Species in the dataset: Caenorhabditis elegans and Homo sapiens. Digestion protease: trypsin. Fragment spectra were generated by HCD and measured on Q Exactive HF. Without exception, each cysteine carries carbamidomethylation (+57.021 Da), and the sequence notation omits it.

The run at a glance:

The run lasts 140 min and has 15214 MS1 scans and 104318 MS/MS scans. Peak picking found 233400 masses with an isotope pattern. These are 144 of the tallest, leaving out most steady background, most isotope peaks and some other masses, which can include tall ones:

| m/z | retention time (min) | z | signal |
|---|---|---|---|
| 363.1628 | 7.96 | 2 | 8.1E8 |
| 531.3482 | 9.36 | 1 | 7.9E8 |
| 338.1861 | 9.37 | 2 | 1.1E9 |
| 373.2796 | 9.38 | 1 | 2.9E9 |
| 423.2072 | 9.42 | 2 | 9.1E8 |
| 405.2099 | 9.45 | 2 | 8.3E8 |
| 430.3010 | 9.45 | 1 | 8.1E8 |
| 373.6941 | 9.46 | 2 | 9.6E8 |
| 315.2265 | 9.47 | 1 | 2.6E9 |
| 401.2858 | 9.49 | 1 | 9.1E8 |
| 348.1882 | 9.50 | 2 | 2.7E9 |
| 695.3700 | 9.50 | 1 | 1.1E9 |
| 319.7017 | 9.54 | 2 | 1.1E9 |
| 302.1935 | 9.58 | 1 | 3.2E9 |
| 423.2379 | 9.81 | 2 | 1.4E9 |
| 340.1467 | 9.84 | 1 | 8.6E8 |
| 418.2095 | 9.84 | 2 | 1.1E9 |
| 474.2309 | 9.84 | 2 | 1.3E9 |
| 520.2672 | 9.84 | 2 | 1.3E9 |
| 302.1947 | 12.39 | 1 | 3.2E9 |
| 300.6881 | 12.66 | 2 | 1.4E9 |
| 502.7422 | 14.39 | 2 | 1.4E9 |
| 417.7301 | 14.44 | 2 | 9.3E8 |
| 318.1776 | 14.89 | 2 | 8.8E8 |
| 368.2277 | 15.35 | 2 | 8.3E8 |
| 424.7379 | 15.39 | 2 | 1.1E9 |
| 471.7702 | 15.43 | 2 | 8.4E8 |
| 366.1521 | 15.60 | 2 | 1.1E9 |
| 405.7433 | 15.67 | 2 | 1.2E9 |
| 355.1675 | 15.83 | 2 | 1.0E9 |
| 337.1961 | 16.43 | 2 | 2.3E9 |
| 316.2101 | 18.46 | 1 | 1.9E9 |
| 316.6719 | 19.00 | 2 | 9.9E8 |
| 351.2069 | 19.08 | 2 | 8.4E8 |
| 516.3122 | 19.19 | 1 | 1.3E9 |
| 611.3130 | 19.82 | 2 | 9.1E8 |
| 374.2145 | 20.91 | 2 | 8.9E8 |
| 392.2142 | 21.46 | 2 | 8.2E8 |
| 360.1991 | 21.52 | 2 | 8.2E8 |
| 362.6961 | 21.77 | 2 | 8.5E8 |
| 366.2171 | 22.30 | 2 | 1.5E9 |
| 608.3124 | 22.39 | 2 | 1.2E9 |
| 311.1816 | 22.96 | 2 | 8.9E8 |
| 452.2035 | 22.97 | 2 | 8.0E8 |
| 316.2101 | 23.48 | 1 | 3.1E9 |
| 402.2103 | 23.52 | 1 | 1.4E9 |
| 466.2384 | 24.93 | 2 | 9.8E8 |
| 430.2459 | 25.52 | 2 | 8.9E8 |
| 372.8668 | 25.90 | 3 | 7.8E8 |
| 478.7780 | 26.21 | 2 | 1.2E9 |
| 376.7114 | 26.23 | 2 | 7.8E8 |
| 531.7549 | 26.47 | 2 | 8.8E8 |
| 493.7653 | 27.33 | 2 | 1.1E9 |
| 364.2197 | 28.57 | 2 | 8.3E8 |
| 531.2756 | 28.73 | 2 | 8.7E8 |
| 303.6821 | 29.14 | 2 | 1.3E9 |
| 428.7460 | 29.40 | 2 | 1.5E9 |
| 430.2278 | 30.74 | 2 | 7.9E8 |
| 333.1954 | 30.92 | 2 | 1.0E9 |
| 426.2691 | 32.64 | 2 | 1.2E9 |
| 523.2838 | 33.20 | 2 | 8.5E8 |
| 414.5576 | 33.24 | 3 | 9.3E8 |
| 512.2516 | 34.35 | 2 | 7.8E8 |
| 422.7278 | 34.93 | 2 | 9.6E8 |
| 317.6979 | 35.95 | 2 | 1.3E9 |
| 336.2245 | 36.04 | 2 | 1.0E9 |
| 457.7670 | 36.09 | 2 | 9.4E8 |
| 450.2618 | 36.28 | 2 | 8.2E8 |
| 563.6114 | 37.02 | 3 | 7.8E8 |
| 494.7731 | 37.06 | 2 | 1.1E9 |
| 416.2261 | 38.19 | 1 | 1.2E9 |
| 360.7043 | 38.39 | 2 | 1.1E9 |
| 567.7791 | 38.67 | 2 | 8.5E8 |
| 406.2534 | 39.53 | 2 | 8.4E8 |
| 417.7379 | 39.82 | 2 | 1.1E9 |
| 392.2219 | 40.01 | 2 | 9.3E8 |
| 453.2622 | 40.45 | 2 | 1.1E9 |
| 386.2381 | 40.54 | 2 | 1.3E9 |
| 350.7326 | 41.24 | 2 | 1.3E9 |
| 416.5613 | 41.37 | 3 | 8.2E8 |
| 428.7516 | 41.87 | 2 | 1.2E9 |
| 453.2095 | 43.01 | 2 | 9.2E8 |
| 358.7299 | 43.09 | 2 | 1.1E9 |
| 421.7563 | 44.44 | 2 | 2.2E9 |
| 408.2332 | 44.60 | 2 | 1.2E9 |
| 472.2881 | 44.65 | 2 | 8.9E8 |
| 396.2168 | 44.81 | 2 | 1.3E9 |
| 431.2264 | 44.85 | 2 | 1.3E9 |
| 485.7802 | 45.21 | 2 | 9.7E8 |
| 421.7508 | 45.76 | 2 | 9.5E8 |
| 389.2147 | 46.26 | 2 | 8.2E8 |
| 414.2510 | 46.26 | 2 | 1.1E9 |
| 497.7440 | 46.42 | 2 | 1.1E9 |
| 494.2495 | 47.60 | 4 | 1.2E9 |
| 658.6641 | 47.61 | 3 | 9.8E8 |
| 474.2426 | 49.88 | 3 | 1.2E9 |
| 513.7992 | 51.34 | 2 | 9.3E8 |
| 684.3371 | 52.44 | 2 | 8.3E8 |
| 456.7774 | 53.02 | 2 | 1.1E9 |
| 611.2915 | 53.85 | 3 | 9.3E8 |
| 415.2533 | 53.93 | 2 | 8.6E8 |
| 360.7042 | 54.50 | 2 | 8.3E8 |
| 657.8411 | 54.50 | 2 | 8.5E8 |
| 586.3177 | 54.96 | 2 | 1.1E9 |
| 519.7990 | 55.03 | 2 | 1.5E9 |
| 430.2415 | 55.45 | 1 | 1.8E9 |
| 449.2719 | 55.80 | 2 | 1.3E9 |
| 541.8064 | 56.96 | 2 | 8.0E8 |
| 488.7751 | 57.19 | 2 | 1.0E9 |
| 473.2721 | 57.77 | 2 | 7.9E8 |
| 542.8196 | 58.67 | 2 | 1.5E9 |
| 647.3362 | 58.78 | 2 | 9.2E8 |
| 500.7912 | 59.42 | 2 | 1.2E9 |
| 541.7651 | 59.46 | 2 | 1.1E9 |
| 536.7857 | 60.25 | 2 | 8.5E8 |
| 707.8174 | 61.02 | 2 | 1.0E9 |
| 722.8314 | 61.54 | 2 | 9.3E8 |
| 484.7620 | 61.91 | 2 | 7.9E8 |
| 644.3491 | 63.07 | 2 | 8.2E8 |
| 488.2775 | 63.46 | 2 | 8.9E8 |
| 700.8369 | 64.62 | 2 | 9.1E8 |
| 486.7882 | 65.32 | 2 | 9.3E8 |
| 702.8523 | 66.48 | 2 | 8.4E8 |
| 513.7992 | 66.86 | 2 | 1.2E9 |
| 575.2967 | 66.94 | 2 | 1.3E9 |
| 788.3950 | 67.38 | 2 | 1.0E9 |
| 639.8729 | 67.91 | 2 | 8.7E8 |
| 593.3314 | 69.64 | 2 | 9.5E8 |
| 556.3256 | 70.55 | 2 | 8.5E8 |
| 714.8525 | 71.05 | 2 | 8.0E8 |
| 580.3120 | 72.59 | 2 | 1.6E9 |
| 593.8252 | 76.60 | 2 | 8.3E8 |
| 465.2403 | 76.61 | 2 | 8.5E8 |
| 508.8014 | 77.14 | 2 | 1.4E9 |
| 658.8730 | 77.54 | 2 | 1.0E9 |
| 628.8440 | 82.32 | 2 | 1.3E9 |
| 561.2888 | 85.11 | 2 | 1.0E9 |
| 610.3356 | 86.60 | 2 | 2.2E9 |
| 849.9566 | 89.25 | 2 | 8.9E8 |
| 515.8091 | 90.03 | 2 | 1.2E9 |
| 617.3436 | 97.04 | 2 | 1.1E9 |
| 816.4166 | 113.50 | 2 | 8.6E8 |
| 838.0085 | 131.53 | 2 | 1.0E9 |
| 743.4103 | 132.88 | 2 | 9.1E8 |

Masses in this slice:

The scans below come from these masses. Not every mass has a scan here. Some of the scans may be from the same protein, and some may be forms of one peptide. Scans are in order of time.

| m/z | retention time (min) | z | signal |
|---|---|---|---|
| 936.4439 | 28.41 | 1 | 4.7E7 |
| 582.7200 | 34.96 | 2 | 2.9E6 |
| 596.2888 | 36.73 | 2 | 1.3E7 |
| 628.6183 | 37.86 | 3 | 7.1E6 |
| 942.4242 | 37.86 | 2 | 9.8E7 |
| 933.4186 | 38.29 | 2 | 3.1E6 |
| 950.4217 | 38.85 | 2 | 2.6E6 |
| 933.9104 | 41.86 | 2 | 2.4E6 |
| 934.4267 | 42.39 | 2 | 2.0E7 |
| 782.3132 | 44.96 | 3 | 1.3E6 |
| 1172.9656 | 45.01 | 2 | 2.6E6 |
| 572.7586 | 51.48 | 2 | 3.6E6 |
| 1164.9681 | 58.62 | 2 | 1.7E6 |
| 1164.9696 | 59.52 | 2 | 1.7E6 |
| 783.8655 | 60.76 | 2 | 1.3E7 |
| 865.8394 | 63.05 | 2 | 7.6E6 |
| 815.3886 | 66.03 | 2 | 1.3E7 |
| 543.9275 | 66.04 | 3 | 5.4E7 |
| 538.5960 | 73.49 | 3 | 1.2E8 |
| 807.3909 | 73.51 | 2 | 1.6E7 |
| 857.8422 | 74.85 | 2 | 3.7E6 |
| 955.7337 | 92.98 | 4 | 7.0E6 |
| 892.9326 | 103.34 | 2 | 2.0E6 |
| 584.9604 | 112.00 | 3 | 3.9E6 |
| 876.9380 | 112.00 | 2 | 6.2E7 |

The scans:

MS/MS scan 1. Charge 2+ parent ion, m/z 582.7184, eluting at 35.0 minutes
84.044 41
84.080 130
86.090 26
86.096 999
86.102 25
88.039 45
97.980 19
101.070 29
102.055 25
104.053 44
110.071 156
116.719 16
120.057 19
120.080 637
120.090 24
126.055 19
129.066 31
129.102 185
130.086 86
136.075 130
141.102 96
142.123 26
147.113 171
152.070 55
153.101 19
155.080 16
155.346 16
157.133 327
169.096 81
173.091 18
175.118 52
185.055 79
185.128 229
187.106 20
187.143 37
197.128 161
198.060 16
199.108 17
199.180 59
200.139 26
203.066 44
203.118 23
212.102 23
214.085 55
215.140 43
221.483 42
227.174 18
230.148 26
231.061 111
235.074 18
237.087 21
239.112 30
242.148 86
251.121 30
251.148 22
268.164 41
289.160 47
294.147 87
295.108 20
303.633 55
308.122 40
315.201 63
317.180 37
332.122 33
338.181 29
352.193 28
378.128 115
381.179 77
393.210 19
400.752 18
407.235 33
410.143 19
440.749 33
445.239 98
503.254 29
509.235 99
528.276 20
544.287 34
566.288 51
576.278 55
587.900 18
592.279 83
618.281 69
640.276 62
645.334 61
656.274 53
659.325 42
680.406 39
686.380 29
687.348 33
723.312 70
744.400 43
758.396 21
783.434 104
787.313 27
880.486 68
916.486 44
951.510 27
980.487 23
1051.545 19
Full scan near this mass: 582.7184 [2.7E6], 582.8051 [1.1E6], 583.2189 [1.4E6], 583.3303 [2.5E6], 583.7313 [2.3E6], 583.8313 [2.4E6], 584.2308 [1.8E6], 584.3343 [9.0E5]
Sequences that fit:
1. DDFMM(+15.99)GASM(+15.99)K | toss-up
2. DDFM(+15.99)MGASM(+15.99)K | toss-up
Protein: RRP15-like protein (RRP15, Q9Y3B9, Homo sapiens)
What each peak is (best match): 84.080 [immonium K-NH3], 88.039 [a1], 104.053 [immonium M], 120.080 [immonium F], 129.102 [y1-H2O], 130.086 [y1-NH3], 147.113 [y1], 203.066 [a2], 230.148 [y2-CH4SO], 231.061 [b2], 294.147 [y2], 317.180 [y3-CH4SO], 378.128 [b3], 381.179 [y3], 445.239 [y5-CH4SO], 509.235 [y5], 656.274 [y6], 723.312 [y7-CH4SO], 787.313 [y7]

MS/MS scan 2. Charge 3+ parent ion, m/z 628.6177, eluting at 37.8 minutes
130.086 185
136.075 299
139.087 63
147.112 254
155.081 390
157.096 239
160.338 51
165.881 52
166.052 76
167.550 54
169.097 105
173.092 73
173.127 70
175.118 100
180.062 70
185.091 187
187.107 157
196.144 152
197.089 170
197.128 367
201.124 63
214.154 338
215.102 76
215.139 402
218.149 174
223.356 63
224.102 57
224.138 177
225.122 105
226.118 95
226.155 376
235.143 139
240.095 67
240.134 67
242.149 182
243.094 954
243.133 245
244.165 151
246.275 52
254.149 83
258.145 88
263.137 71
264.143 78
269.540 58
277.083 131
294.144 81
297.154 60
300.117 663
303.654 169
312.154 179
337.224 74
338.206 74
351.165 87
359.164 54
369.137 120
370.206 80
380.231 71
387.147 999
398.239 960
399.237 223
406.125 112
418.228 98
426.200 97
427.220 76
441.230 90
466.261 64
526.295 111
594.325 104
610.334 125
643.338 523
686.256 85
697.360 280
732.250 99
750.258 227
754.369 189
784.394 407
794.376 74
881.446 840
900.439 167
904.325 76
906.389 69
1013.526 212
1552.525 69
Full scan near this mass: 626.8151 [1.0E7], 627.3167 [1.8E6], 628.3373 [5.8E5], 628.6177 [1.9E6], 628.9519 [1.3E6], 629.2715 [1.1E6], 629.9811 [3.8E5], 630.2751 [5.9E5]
Sequences that fit:
1. M(+15.99)EEESGAPGVPSGNGAPGPK | near certain
Protein: Heterogeneous nuclear ribonucleoprotein M (HNRNPM, P52272, Homo sapiens)
What each peak is: 130.086 [y1-NH3], 147.112 [y1], 226.118 [internal GAP], 226.155 [y2-H2O], 235.143 [y5++], 244.165 [y2], 254.149 [internal PGV], 277.083 [b2], 380.231 [y4-H2O], 398.239 [y4], 406.125 [b3], 441.230 [y10++], 526.295 [y6], 686.256 [b7-CH4SO], 697.360 [y8], 732.250 [b7-H2O], 750.258 [b7], 784.394 [y9], 881.446 [y10], 904.325 [b9]

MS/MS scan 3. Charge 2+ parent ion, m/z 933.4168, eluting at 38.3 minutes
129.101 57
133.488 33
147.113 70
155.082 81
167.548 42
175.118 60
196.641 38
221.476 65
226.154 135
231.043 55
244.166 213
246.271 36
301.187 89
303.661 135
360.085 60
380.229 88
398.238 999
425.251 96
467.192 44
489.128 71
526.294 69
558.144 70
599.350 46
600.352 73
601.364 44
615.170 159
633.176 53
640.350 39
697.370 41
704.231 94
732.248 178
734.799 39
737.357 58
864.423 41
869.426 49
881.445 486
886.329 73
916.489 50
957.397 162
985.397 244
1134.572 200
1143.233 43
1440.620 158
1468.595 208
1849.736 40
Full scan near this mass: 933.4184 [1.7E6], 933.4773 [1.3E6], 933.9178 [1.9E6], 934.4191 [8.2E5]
Sequences that fit:
1. M(+15.99)EEES(-18.01)GAPGVPSGNGAPGPK | long shot
2. M(+15.99)E(-18.01)EESGAPGVPSGNGAPGPK | long shot
3. M(+15.99)EEE(-18.01)SGAPGVPSGNGAPGPK | long shot
4. M(+15.99)EE(-18.01)ESGAPGVPSGNGAPGPK | long shot
Protein: Heterogeneous nuclear ribonucleoprotein M (HNRNPM, P52272, Homo sapiens)
What each peak is (best match): 129.101 [y1-H2O], 147.113 [y1], 155.082 [internal PG], 226.154 [y2-H2O], 244.166 [y2], 301.187 [y3], 380.229 [y4-H2O], 398.238 [y4], 526.294 [y6], 640.350 [y7], 697.370 [y8], 732.248 [b7], 864.423 [y10-NH3], 881.445 [y10], 886.329 [b9], 957.397 [a10], 985.397 [b10], 1134.572 [y13], 1468.595 [b16]

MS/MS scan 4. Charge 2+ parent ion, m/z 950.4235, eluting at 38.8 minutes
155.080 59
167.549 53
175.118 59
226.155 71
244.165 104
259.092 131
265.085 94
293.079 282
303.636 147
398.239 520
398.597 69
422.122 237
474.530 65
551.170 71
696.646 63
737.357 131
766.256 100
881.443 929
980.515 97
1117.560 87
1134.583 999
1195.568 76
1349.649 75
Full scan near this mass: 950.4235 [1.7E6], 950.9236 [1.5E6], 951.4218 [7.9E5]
Sequences that fit:
1. M(+31.99)EEESGAPGVPSGNGAPGPK | toss-up
Protein: Heterogeneous nuclear ribonucleoprotein M (HNRNPM, P52272, Homo sapiens), if the peptide is right
What each peak is: 155.080 [internal PG], 226.155 [y2-H2O], 244.165 [y2], 259.092 [internal EE], 265.085 [a2], 293.079 [b2], 398.239 [y4], 422.122 [b3], 551.170 [b4], 766.256 [b7], 881.443 [y10], 980.515 [y11], 1117.560 [y13-NH3], 1134.583 [y13]

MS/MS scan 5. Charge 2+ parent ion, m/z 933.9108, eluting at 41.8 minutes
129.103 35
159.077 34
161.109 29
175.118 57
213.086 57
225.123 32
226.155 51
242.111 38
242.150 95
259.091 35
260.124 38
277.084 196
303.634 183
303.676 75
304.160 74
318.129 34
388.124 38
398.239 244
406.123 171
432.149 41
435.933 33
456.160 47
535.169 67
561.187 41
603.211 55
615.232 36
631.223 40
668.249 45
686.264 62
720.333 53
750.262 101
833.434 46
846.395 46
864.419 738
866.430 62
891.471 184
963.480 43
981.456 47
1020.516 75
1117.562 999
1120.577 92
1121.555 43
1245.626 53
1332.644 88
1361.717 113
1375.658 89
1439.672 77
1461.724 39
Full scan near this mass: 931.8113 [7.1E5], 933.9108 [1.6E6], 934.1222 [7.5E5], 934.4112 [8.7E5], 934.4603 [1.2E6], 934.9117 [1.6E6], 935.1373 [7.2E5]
Sequences that fit:
1. M(+15.99)EEESGAPGVPSGN(-17.03)GAPGPK | long shot
Protein: Heterogeneous nuclear ribonucleoprotein M (HNRNPM, P52272, Homo sapiens), if the peptide is right
What each peak is: 129.103 [y1-H2O], 213.086 [b2-CH4SO], 226.155 [y2-H2O], 242.111 [internal PSG], 259.091 [internal EE], 277.084 [b2], 388.124 [b3-H2O], 398.239 [y4], 406.123 [b3], 535.169 [b4], 686.264 [b7-CH4SO], 750.262 [b7], 846.395 [y10-H2O], 864.419 [y10], 963.480 [y11], 1020.516 [y12], 1117.562 [y13], 1245.626 [y15], 1332.644 [y16], 1461.724 [y17]

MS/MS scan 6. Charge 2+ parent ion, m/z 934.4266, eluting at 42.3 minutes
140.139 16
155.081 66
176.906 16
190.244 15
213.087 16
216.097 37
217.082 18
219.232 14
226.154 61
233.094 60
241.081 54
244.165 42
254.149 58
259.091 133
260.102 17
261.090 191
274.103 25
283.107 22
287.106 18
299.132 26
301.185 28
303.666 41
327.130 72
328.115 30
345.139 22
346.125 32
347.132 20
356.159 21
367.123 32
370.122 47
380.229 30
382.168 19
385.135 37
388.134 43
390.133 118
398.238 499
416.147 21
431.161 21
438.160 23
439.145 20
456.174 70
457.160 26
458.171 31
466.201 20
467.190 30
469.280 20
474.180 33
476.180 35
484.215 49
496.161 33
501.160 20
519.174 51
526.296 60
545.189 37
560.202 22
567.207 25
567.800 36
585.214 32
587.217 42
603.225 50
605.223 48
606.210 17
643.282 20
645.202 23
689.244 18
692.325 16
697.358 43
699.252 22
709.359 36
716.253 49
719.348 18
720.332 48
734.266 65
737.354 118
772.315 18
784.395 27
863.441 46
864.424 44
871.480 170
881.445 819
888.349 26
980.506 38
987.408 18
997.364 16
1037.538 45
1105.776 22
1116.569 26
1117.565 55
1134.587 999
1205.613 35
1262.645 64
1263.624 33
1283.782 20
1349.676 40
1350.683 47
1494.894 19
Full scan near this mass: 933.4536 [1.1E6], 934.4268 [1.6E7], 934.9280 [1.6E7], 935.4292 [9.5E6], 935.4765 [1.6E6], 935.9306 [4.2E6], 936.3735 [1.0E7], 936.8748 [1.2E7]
Against scan 2, this peptide measures about 15.99 Da lighter. The peaks in common include scan 2's y2, y4, y6, y8, y9 and y10. Moved by the same mass: that scan's b2 to 261.090, b3 to 390.133, b7 to 734.266, b9 to 888.349.
Sequences that fit:
1. MEEESGAPGVPSGNGAPGPK | near certain
Protein: Heterogeneous nuclear ribonucleoprotein M (HNRNPM, P52272, Homo sapiens)
What each peak is: 155.081 [internal PG], 216.097 [internal SGA], 217.082 [internal ES], 226.154 [y2-H2O], 233.094 [a2], 241.081 [internal EE-H2O], 244.165 [y2], 254.149 [internal PGV], 259.091 [internal EE], 261.090 [b2], 274.103 [internal ESG], 301.185 [y3], 328.115 [internal EES-H2O], 345.139 [internal ESGA], 346.125 [internal EES], 370.122 [internal EEE-H2O], 380.229 [y4-H2O], 388.134 [internal EEE], 390.133 [b3], 398.238 [y4], 469.280 [y5], 484.215 [internal PSGNGA], 501.160 [b4-H2O], 519.174 [b4], 526.296 [y6], 567.800 [y13++], 606.210 [b5], 697.358 [y8], 716.253 [b7-H2O], 734.266 [b7], 784.395 [y9], 863.441 [y10-H2O], 864.424 [y10-NH3], 881.445 [y10], 888.349 [b9], 980.506 [y11], 987.408 [b10], 1037.538 [y12], 1116.569 [y13-H2O], 1117.565 [y13-NH3], 1134.587 [y13], 1205.613 [y14], 1262.645 [y15], 1349.676 [y16], 1350.683 [y16 isotope]

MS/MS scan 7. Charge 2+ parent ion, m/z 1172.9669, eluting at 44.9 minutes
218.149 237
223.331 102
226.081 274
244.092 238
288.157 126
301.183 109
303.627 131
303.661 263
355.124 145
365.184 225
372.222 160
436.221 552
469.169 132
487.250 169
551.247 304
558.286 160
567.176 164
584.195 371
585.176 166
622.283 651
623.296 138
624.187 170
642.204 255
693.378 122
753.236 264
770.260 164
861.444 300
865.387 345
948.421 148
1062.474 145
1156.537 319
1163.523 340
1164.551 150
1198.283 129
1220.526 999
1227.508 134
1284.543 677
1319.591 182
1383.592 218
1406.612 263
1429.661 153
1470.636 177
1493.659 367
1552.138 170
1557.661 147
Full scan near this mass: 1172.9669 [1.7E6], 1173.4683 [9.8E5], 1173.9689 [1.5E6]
Sequences that fit:
1. ENENDGESSVGTNM(+15.99)GWADAM(+15.99)AK | near certain
Protein: RRP15-like protein (RRP15, Q9Y3B9, Homo sapiens)
What each peak is: 218.149 [y2], 226.081 [b2-H2O], 244.092 [b2], 301.183 [y3-CH4SO], 355.124 [b3-H2O], 365.184 [y3], 372.222 [y4-CH4SO], 436.221 [y4], 469.169 [b4-H2O], 487.250 [y5-CH4SO], 551.247 [y5], 558.286 [y6-CH4SO], 584.195 [b5-H2O], 585.176 [b5-NH3], 622.283 [y6], 642.204 [b6-NH3], 770.260 [b7-H2O], 865.387 [y8], 948.421 [y9-CH4SO], 1220.526 [y12-CH4SO], 1227.508 [y11], 1383.592 [y13], 1470.636 [y14], 1493.659 [y15-CH4SO], 1557.661 [y15]

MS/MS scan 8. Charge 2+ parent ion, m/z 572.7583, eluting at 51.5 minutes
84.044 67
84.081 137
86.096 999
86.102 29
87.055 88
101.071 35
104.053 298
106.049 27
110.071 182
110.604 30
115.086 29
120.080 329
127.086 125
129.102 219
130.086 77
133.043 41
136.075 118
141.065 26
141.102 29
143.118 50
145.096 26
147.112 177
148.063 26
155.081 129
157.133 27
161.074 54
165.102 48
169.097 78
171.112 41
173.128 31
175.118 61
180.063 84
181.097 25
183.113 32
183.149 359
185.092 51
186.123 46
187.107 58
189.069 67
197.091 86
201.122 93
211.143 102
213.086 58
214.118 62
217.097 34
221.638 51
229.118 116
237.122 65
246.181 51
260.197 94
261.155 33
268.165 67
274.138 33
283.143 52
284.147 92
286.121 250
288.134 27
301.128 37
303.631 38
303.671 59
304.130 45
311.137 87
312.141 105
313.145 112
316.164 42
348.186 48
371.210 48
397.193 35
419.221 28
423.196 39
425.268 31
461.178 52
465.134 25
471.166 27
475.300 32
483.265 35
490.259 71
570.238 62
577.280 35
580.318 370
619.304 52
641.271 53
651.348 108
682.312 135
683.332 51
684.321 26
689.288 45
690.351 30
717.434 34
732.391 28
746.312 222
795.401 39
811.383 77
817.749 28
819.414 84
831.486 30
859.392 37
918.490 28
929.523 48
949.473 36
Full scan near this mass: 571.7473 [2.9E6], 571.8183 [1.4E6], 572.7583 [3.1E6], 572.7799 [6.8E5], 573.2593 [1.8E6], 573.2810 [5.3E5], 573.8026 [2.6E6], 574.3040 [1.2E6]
Sequences that fit:
1. MGPLGLDHM(+15.99)AS | likely
Protein: Heterogeneous nuclear ribonucleoprotein M (HNRNPM, P52272, Homo sapiens), if the peptide is right
What each peak is: 86.096 [immonium L/I], 104.053 [immonium M], 106.049 [y1], 110.071 [immonium H], 161.074 [a2], 189.069 [b2], 268.165 [internal GPL], 286.121 [b3], 423.196 [internal GLDH], 461.178 [y4], 471.166 [internal DHM(+15.99)A], 682.312 [y7-CH4SO], 689.288 [y6], 746.312 [y7], 795.401 [y8-CH4SO], 859.392 [y8], 949.473 [y10-CH4SO]

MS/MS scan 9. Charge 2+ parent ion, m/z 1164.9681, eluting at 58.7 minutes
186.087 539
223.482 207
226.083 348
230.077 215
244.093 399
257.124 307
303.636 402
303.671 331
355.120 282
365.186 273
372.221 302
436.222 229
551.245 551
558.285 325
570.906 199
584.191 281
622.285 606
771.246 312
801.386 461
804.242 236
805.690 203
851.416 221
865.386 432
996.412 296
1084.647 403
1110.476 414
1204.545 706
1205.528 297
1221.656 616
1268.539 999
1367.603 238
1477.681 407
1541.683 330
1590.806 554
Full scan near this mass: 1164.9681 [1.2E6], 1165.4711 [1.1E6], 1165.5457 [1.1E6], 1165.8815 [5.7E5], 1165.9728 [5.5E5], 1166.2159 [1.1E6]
Relative to scan 7, this peptide measures about 16.00 Da lighter. Shared peaks include scan 7's b2, y3, y4, y5, y6 and y8. Moved by the same mass: that scan's y13 to 1367.603, y15 to 1541.683.
Sequences that fit:
1. ENENDGESSVGTNMGWADAM(+15.99)AK | near certain
Protein: RRP15-like protein (RRP15, Q9Y3B9, Homo sapiens)
What each peak is: 226.083 [b2-H2O], 230.077 [internal ND], 244.093 [b2], 355.120 [b3-H2O], 365.186 [y3], 372.221 [y4-CH4SO], 436.222 [y4], 551.245 [y5], 558.285 [y6-CH4SO], 584.191 [b5-H2O], 622.285 [y6], 771.246 [b7-NH3], 801.386 [y8-CH4SO], 865.386 [y8], 996.412 [y9], 1110.476 [y10], 1204.545 [y12-CH4SO], 1268.539 [y12], 1367.603 [y13], 1477.681 [y15-CH4SO], 1541.683 [y15]

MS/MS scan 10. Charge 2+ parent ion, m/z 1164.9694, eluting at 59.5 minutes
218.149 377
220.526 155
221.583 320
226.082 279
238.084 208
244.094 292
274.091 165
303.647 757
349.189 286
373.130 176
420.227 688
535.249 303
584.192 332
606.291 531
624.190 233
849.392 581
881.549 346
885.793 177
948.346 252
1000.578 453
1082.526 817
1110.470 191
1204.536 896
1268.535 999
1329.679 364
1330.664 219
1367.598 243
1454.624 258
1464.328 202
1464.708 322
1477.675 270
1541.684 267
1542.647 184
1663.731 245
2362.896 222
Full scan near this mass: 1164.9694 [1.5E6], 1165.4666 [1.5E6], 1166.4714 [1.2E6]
Same precursor as scan 9. A modification may sit on another residue here, which would move the fragments between the two sites. Recurring here: that scan's b2, y10, y12, y13 and y15.
Sequences that fit:
1. ENENDGESSVGTNM(+15.99)GWADAMAK | near certain
Protein: RRP15-like protein (RRP15, Q9Y3B9, Homo sapiens)
What each peak is: 218.149 [y2], 226.082 [b2-H2O], 244.094 [b2], 349.189 [y3], 373.130 [b3], 420.227 [y4], 535.249 [y5], 584.192 [b5-H2O], 606.291 [y6], 849.392 [y8], 1110.470 [y10], 1204.536 [y12-CH4SO], 1268.535 [y12], 1367.598 [y13], 1454.624 [y14], 1477.675 [y15-CH4SO], 1541.684 [y15], 1663.731 [y17-CH4SO]

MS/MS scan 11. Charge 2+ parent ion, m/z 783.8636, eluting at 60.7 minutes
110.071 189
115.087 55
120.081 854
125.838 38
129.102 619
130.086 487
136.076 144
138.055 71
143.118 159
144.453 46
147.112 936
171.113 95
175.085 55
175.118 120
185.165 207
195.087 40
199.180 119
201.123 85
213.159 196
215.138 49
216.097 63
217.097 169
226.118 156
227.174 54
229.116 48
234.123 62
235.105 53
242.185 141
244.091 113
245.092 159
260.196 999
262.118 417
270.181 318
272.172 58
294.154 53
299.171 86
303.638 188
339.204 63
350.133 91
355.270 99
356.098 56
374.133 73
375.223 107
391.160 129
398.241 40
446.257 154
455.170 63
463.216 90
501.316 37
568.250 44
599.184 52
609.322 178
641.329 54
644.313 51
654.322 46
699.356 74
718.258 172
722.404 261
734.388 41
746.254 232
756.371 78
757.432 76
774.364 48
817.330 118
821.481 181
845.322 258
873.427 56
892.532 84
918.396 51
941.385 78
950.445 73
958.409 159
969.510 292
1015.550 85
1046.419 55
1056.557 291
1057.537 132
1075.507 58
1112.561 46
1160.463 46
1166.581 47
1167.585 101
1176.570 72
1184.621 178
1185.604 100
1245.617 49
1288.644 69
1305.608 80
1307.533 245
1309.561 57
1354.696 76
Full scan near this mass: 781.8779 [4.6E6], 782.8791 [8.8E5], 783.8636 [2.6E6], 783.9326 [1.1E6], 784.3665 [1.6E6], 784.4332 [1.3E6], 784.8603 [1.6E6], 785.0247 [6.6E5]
Sequences that fit: unassigned

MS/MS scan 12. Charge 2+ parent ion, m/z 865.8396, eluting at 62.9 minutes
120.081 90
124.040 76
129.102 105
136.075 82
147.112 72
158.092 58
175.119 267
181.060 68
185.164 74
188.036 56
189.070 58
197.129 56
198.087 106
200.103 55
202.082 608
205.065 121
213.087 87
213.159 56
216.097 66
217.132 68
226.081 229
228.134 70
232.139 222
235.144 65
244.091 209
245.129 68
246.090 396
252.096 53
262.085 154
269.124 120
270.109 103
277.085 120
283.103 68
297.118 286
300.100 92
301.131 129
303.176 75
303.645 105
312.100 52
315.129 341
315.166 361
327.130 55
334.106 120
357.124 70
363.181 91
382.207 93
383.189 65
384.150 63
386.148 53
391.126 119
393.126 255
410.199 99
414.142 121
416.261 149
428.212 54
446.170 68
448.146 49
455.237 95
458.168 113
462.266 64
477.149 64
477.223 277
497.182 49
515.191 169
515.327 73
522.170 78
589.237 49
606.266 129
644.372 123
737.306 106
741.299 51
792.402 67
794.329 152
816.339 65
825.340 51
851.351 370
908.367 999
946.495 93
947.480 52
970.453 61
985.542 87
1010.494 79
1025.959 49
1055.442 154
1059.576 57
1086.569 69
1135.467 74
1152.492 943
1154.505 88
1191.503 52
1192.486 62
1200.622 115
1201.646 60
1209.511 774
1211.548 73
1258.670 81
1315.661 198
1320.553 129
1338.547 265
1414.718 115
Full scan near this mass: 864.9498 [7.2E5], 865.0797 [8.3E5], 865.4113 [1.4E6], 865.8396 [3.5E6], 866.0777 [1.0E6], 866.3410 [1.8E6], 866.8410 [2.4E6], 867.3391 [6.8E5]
Sequences that fit:
1. M(+15.99)GGMEGPFGGGMENMGR | likely
2. MGGM(+15.99)EGPFGGGMENMGR | long shot
Protein: Heterogeneous nuclear ribonucleoprotein M (HNRNPM, P52272, Homo sapiens)
What each peak is (best match): 120.081 [immonium F], 158.092 [y1-NH3], 175.119 [y1], 189.070 [internal GM], 198.087 [b3-CH4SO], 205.065 [b2], 216.097 [internal EN-CO], 217.132 [internal PF-CO], 226.081 [internal EN-H2O], 232.139 [y2], 244.091 [internal EN], 245.129 [internal PF], 246.090 [internal NM], 262.085 [b3], 363.181 [y3], 393.126 [b4], 458.168 [b5-CH4SO], 477.223 [y4], 515.191 [b6-CH4SO], 522.170 [b5], 589.237 [y5-NH3], 606.266 [y5], 737.306 [y6], 794.329 [y7], 816.339 [b9-CH4SO], 851.351 [y8], 908.367 [y9], 1055.442 [y10], 1135.467 [y11-NH3], 1152.492 [y11], 1191.503 [y12-H2O], 1192.486 [y12-NH3], 1209.511 [y12], 1320.553 [y13-H2O], 1338.547 [y13]

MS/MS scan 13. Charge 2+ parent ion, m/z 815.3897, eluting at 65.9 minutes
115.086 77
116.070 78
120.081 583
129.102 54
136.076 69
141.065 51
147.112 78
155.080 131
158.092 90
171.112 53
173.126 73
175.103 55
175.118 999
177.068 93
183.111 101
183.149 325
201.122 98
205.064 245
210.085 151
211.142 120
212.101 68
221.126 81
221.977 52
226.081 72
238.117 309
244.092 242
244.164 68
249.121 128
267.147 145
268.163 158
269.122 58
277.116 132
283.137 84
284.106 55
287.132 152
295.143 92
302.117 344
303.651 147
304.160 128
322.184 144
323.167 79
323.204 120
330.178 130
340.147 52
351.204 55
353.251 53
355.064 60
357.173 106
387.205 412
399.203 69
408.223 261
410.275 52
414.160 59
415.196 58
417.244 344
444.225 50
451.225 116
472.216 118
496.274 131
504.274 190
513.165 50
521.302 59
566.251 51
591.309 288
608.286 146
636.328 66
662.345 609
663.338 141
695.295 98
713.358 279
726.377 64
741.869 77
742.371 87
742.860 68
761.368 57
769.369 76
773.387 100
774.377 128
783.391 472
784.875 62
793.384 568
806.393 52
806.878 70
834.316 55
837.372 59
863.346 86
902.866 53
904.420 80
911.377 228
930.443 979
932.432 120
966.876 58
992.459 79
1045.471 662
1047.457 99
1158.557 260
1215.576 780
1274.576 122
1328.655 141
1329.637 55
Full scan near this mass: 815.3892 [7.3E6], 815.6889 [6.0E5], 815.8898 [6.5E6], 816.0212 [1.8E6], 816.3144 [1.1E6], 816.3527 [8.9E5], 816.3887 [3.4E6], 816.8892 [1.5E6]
Sequences that fit:
1. M(+15.99)GPLGLDHMASSIER | near certain
Protein: Heterogeneous nuclear ribonucleoprotein M (HNRNPM, P52272, Homo sapiens)
What each peak is: 141.065 [b2-CH4SO], 155.080 [internal GP], 158.092 [y1-NH3], 171.112 [internal LG], 173.126 [internal SI-CO], 175.118 [y1], 177.068 [a2], 183.111 [internal SI-H2O], 183.149 [internal PL-CO], 201.122 [internal SI], 205.064 [b2], 211.142 [internal PL], 238.117 [b3-CH4SO], 268.163 [internal GPL], 284.106 [b3-H2O], 287.132 [y2-NH3], 302.117 [b3], 304.160 [y2], 351.204 [b4-CH4SO], 387.205 [a4], 408.223 [b5-CH4SO], 415.196 [b4], 417.244 [y3], 444.225 [a5], 472.216 [b5], 496.274 [internal PLGLD], 504.274 [y4], 591.309 [y5], 608.286 [y11++], 662.345 [y6], 713.358 [y13++], 741.869 [y14++], 742.371 [y14++ isotope], 773.387 [b8-CH4SO], 783.391 [precursor-CH4SO++], 793.384 [y7], 806.878 [precursor-NH3++], 930.443 [y8], 1045.471 [y9], 1158.557 [y10], 1215.576 [y11], 1328.655 [y12]

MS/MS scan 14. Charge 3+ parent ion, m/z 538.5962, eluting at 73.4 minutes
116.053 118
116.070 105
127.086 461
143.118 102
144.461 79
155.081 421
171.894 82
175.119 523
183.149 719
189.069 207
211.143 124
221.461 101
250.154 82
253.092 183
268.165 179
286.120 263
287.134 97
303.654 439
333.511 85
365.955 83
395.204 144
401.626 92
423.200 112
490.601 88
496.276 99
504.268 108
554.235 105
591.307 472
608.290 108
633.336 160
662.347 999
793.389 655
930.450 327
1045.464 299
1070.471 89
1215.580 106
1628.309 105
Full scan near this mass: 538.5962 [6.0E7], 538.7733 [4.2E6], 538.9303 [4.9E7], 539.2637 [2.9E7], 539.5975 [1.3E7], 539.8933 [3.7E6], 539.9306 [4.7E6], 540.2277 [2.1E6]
Compared with scan 13, this peptide measures about 16.00 Da lighter. Shared peaks include that scan's y4, y5, y6, y7, y8, y9, y11 and y11++. Shifted by that mass: scan 13's b2 to 189.069, b3 to 286.120.
Sequences that fit:
1. MGPLGLDHMASSIER | near certain
Protein: Heterogeneous nuclear ribonucleoprotein M (HNRNPM, P52272, Homo sapiens)
What each peak is: 127.086 [internal GP-CO], 155.081 [internal GP], 175.119 [y1], 183.149 [internal PL-CO], 189.069 [b2], 211.143 [internal PL], 253.092 [internal DH], 268.165 [internal GPL], 286.120 [b3], 287.134 [y2-NH3], 423.200 [internal GLDH], 496.276 [internal PLGLD], 504.268 [y4], 591.307 [y5], 608.290 [y11++], 633.336 [internal PLGLDH], 662.347 [y6], 793.389 [y7], 930.450 [y8], 1045.464 [y9], 1215.580 [y11]

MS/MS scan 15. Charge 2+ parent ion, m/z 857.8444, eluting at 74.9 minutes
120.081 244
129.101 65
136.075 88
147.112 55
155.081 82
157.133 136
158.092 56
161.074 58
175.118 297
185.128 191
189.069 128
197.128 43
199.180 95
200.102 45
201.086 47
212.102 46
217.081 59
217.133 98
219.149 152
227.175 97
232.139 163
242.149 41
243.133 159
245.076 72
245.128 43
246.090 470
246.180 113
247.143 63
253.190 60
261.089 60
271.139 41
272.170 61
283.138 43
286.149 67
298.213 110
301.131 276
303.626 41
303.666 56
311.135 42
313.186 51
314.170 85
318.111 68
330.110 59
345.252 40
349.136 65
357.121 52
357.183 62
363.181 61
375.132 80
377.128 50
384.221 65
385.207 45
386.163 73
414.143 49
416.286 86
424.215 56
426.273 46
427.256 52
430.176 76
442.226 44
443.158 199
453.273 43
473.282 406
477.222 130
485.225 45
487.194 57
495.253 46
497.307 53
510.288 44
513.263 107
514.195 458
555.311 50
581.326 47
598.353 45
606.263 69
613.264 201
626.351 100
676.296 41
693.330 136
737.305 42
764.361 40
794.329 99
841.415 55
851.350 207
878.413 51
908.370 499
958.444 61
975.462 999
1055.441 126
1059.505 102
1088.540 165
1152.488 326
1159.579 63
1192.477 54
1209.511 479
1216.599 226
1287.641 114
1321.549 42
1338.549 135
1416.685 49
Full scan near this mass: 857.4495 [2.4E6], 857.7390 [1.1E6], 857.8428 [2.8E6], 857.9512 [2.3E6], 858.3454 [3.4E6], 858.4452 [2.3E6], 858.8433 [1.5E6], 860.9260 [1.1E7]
Sequences that fit:
1. MGGMEGPFGGGMENMGR | near certain
Protein: Heterogeneous nuclear ribonucleoprotein M (HNRNPM, P52272, Homo sapiens)
What each peak is: 120.081 [immonium F], 158.092 [y1-NH3], 161.074 [a2], 175.118 [y1], 189.069 [b2], 232.139 [y2], 246.090 [b3], 318.111 [internal GME], 349.136 [a4], 357.121 [internal MEN-H2O], 363.181 [y3], 375.132 [internal MEN], 377.128 [b4], 477.222 [y4], 606.263 [y5], 737.305 [y6], 794.329 [y7], 851.350 [y8], 908.370 [y9], 1055.441 [y10], 1152.488 [y11], 1192.477 [y12-NH3], 1209.511 [y12], 1338.549 [y13]

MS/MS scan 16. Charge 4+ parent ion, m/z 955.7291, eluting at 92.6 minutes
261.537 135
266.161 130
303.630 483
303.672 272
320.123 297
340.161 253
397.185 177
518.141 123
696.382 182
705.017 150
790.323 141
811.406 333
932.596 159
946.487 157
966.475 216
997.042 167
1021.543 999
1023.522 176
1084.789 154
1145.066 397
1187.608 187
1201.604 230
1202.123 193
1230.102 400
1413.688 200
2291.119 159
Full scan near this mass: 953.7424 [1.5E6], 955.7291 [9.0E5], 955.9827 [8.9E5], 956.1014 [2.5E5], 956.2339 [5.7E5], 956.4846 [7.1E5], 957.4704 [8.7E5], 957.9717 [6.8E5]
Sequences that fit:
1. GDFFPPERPQQ(+0.98)LPHGLGGIGMGLGPGGQPIDANHLNK | long shot
2. GDFFPPERPQ(+0.98)QLPHGLGGIGMGLGPGGQPIDANHLNK | long shot
3. GDFFPPERPQQLPHGLGGIGMGLGPGGQPIDANHLNK picked at isotope +1 | long shot
Protein: Heterogeneous nuclear ribonucleoprotein M (HNRNPM, P52272, Homo sapiens), if the peptide is right
What each peak is (best match): 320.123 [b3], 340.161 [internal PGGQ], 696.382 [y6], 811.406 [y7], 966.475 [b18++], 1021.543 [y9], 1413.688 [b12]

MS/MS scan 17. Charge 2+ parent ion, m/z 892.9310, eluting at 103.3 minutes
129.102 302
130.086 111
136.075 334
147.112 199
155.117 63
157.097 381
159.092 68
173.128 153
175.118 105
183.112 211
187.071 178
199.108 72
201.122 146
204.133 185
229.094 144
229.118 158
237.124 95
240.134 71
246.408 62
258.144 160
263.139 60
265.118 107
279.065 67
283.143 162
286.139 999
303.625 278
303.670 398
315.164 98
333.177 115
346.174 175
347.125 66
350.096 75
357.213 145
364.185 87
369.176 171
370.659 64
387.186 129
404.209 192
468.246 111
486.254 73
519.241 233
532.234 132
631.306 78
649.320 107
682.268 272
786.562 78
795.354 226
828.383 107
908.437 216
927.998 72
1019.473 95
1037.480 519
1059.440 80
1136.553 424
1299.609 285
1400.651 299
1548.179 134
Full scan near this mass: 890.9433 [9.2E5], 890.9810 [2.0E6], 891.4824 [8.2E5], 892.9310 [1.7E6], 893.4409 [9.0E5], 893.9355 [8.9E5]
Sequences that fit:
1. VGEVTYVELLM(+31.99)DAEGK | very likely
Protein: Heterogeneous nuclear ribonucleoprotein M (HNRNPM, P52272, Homo sapiens)
What each peak is: 129.102 [a2], 130.086 [y1-NH3], 136.075 [immonium Y], 147.112 [y1], 157.097 [b2], 173.128 [internal VT-CO], 183.112 [internal VT-H2O], 187.071 [internal GE], 201.122 [internal VT], 204.133 [y2], 229.118 [internal EV], 237.124 [internal TY-CO], 258.144 [a3], 263.139 [internal YV], 265.118 [internal TY], 279.065 [internal M(+31.99)D], 286.139 [b3], 315.164 [y3-H2O], 333.177 [y3], 346.174 [internal VTY-H2O], 364.185 [internal VTY], 387.186 [y4-NH3], 404.209 [y4], 468.246 [b5-H2O], 486.254 [b5], 519.241 [y5], 631.306 [b6-H2O], 649.320 [b6], 682.268 [y6], 795.354 [y7], 908.437 [y8], 1019.473 [y9-H2O], 1037.480 [y9], 1136.553 [y10], 1299.609 [y11], 1400.651 [y12]

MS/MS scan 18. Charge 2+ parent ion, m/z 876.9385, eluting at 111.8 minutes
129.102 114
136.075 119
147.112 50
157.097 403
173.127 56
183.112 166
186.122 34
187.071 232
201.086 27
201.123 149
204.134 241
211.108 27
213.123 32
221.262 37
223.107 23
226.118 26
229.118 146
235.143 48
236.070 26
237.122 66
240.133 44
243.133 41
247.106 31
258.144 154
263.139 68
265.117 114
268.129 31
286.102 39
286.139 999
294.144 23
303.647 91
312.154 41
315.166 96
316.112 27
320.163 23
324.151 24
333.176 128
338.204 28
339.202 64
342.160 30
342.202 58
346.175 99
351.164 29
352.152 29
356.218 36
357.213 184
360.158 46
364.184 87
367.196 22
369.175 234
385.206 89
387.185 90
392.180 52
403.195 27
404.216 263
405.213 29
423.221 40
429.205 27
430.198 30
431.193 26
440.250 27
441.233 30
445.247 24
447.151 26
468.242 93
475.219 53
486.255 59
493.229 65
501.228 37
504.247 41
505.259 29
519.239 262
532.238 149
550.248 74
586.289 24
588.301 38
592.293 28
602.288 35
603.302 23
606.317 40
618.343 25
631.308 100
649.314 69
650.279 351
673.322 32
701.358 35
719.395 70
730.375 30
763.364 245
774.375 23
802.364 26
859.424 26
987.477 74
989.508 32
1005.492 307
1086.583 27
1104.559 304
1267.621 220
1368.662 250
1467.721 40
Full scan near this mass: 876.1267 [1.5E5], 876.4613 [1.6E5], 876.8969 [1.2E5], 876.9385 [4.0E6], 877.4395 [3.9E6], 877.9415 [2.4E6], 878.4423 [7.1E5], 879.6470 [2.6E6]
Relative to scan 17, the neutral mass is about 31.99 Da lighter. Shared peaks include that scan's b3, b5, b6, y1, y2, y3, y4 and y5. Moved by the same mass: scan 17's y6 to 650.279, y7 to 763.364, y9 to 1005.492, y10 to 1104.559, y11 to 1267.621.
Sequences that fit:
1. VGEVTYVELLMDAEGK | near certain
Protein: Heterogeneous nuclear ribonucleoprotein M (HNRNPM, P52272, Homo sapiens)
What each peak is: 129.102 [a2], 136.075 [immonium Y], 147.112 [y1], 157.097 [b2], 173.127 [internal VT-CO], 183.112 [internal VT-H2O], 186.122 [y2-H2O], 187.071 [internal GE], 201.086 [internal AE], 201.123 [internal VT], 204.134 [y2], 211.108 [internal EV-H2O], 229.118 [internal EV], 235.143 [internal YV-CO], 237.122 [internal TY-CO], 243.133 [internal EL], 247.106 [internal TY-H2O], 258.144 [a3], 263.139 [internal YV], 265.117 [internal TY], 268.129 [b3-H2O], 286.139 [b3], 315.166 [y3-H2O], 316.112 [internal DAE], 333.176 [y3], 338.204 [internal ELL-H2O], 342.202 [internal VEL], 346.175 [internal VTY-H2O], 356.218 [internal ELL], 357.213 [a4], 360.158 [internal LMD], 364.184 [internal VTY], 367.196 [b4-H2O], 385.206 [b4], 387.185 [y4-NH3], 392.180 [internal YVE], 404.216 [y4], 431.193 [internal LMDA], 447.151 [internal MDAE], 468.242 [b5-H2O], 486.255 [b5], 493.229 [internal EVTY], 501.228 [y5-H2O], 519.239 [y5], 631.308 [b6-H2O], 649.314 [b6], 650.279 [y6], 730.375 [b7-H2O], 763.364 [y7], 859.424 [b8-H2O], 987.477 [y9-H2O], 1005.492 [y9], 1104.559 [y10], 1267.621 [y11], 1368.662 [y12]

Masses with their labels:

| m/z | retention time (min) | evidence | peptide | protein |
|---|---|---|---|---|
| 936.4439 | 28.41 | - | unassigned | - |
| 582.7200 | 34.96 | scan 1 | DDFMM(+15.99)GASM(+15.99)K (site uncertain) | RRP15 |
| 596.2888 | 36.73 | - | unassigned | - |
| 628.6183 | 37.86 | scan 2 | M(+15.99)EEESGAPGVPSGNGAPGPK | HNRNPM |
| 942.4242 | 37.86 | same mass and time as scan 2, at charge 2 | M(+15.99)EEESGAPGVPSGNGAPGPK | HNRNPM |
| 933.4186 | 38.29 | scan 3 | M(+15.99)EEES(-18.01)GAPGVPSGNGAPGPK (site uncertain) | HNRNPM |
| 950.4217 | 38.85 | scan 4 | M(+31.99)EEESGAPGVPSGNGAPGPK (only a guess) | HNRNPM, if the peptide is right |
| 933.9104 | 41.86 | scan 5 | M(+15.99)EEESGAPGVPSGN(-17.03)GAPGPK (only a guess) | HNRNPM, if the peptide is right |
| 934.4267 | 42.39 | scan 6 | MEEESGAPGVPSGNGAPGPK | HNRNPM |
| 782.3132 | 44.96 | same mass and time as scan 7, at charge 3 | ENENDGESSVGTNM(+15.99)GWADAM(+15.99)AK | RRP15 |
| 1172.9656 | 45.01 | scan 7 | ENENDGESSVGTNM(+15.99)GWADAM(+15.99)AK | RRP15 |
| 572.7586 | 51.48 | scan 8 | MGPLGLDHM(+15.99)AS (uncertain) | HNRNPM, if the peptide is right |
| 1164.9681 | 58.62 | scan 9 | ENENDGESSVGTNMGWADAM(+15.99)AK | RRP15 |
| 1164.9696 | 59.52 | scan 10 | ENENDGESSVGTNM(+15.99)GWADAMAK | RRP15 |
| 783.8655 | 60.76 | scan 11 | unassigned | - |
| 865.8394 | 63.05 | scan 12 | M(+15.99)GGMEGPFGGGMENMGR (site uncertain) | HNRNPM |
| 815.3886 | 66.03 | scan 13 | M(+15.99)GPLGLDHMASSIER | HNRNPM |
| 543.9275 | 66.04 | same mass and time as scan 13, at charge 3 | M(+15.99)GPLGLDHMASSIER | HNRNPM |
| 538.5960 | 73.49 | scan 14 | MGPLGLDHMASSIER | HNRNPM |
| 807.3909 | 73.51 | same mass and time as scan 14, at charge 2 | MGPLGLDHMASSIER | HNRNPM |
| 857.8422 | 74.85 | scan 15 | MGGMEGPFGGGMENMGR | HNRNPM |
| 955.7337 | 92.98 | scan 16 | GDFFPPERPQQ(+0.98)LPHGLGGIGMGLGPGGQPIDANHLNK (only a guess) | HNRNPM, if the peptide is right |
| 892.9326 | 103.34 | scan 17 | VGEVTYVELLM(+31.99)DAEGK | HNRNPM |
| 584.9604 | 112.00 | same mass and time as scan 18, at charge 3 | VGEVTYVELLMDAEGK | HNRNPM |
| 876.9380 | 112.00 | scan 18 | VGEVTYVELLMDAEGK | HNRNPM |

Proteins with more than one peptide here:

- Scans 1, 7, 9 and 10: 2 peptides of RRP15-like protein (RRP15, Q9Y3B9, Homo sapiens). These scans cover residues 77-98 and 251-260 of its 282 residues.
- Scans 2, 3, 6, 12, 13, 14, 15, 17 and 18: 4 peptides of Heterogeneous nuclear ribonucleoprotein M (HNRNPM, P52272, Homo sapiens). These scans cover residues 18-37, 95-110, 346-362 and 457-471 of its 730 residues. Scans 4, 5, 8 and 16 may belong here too.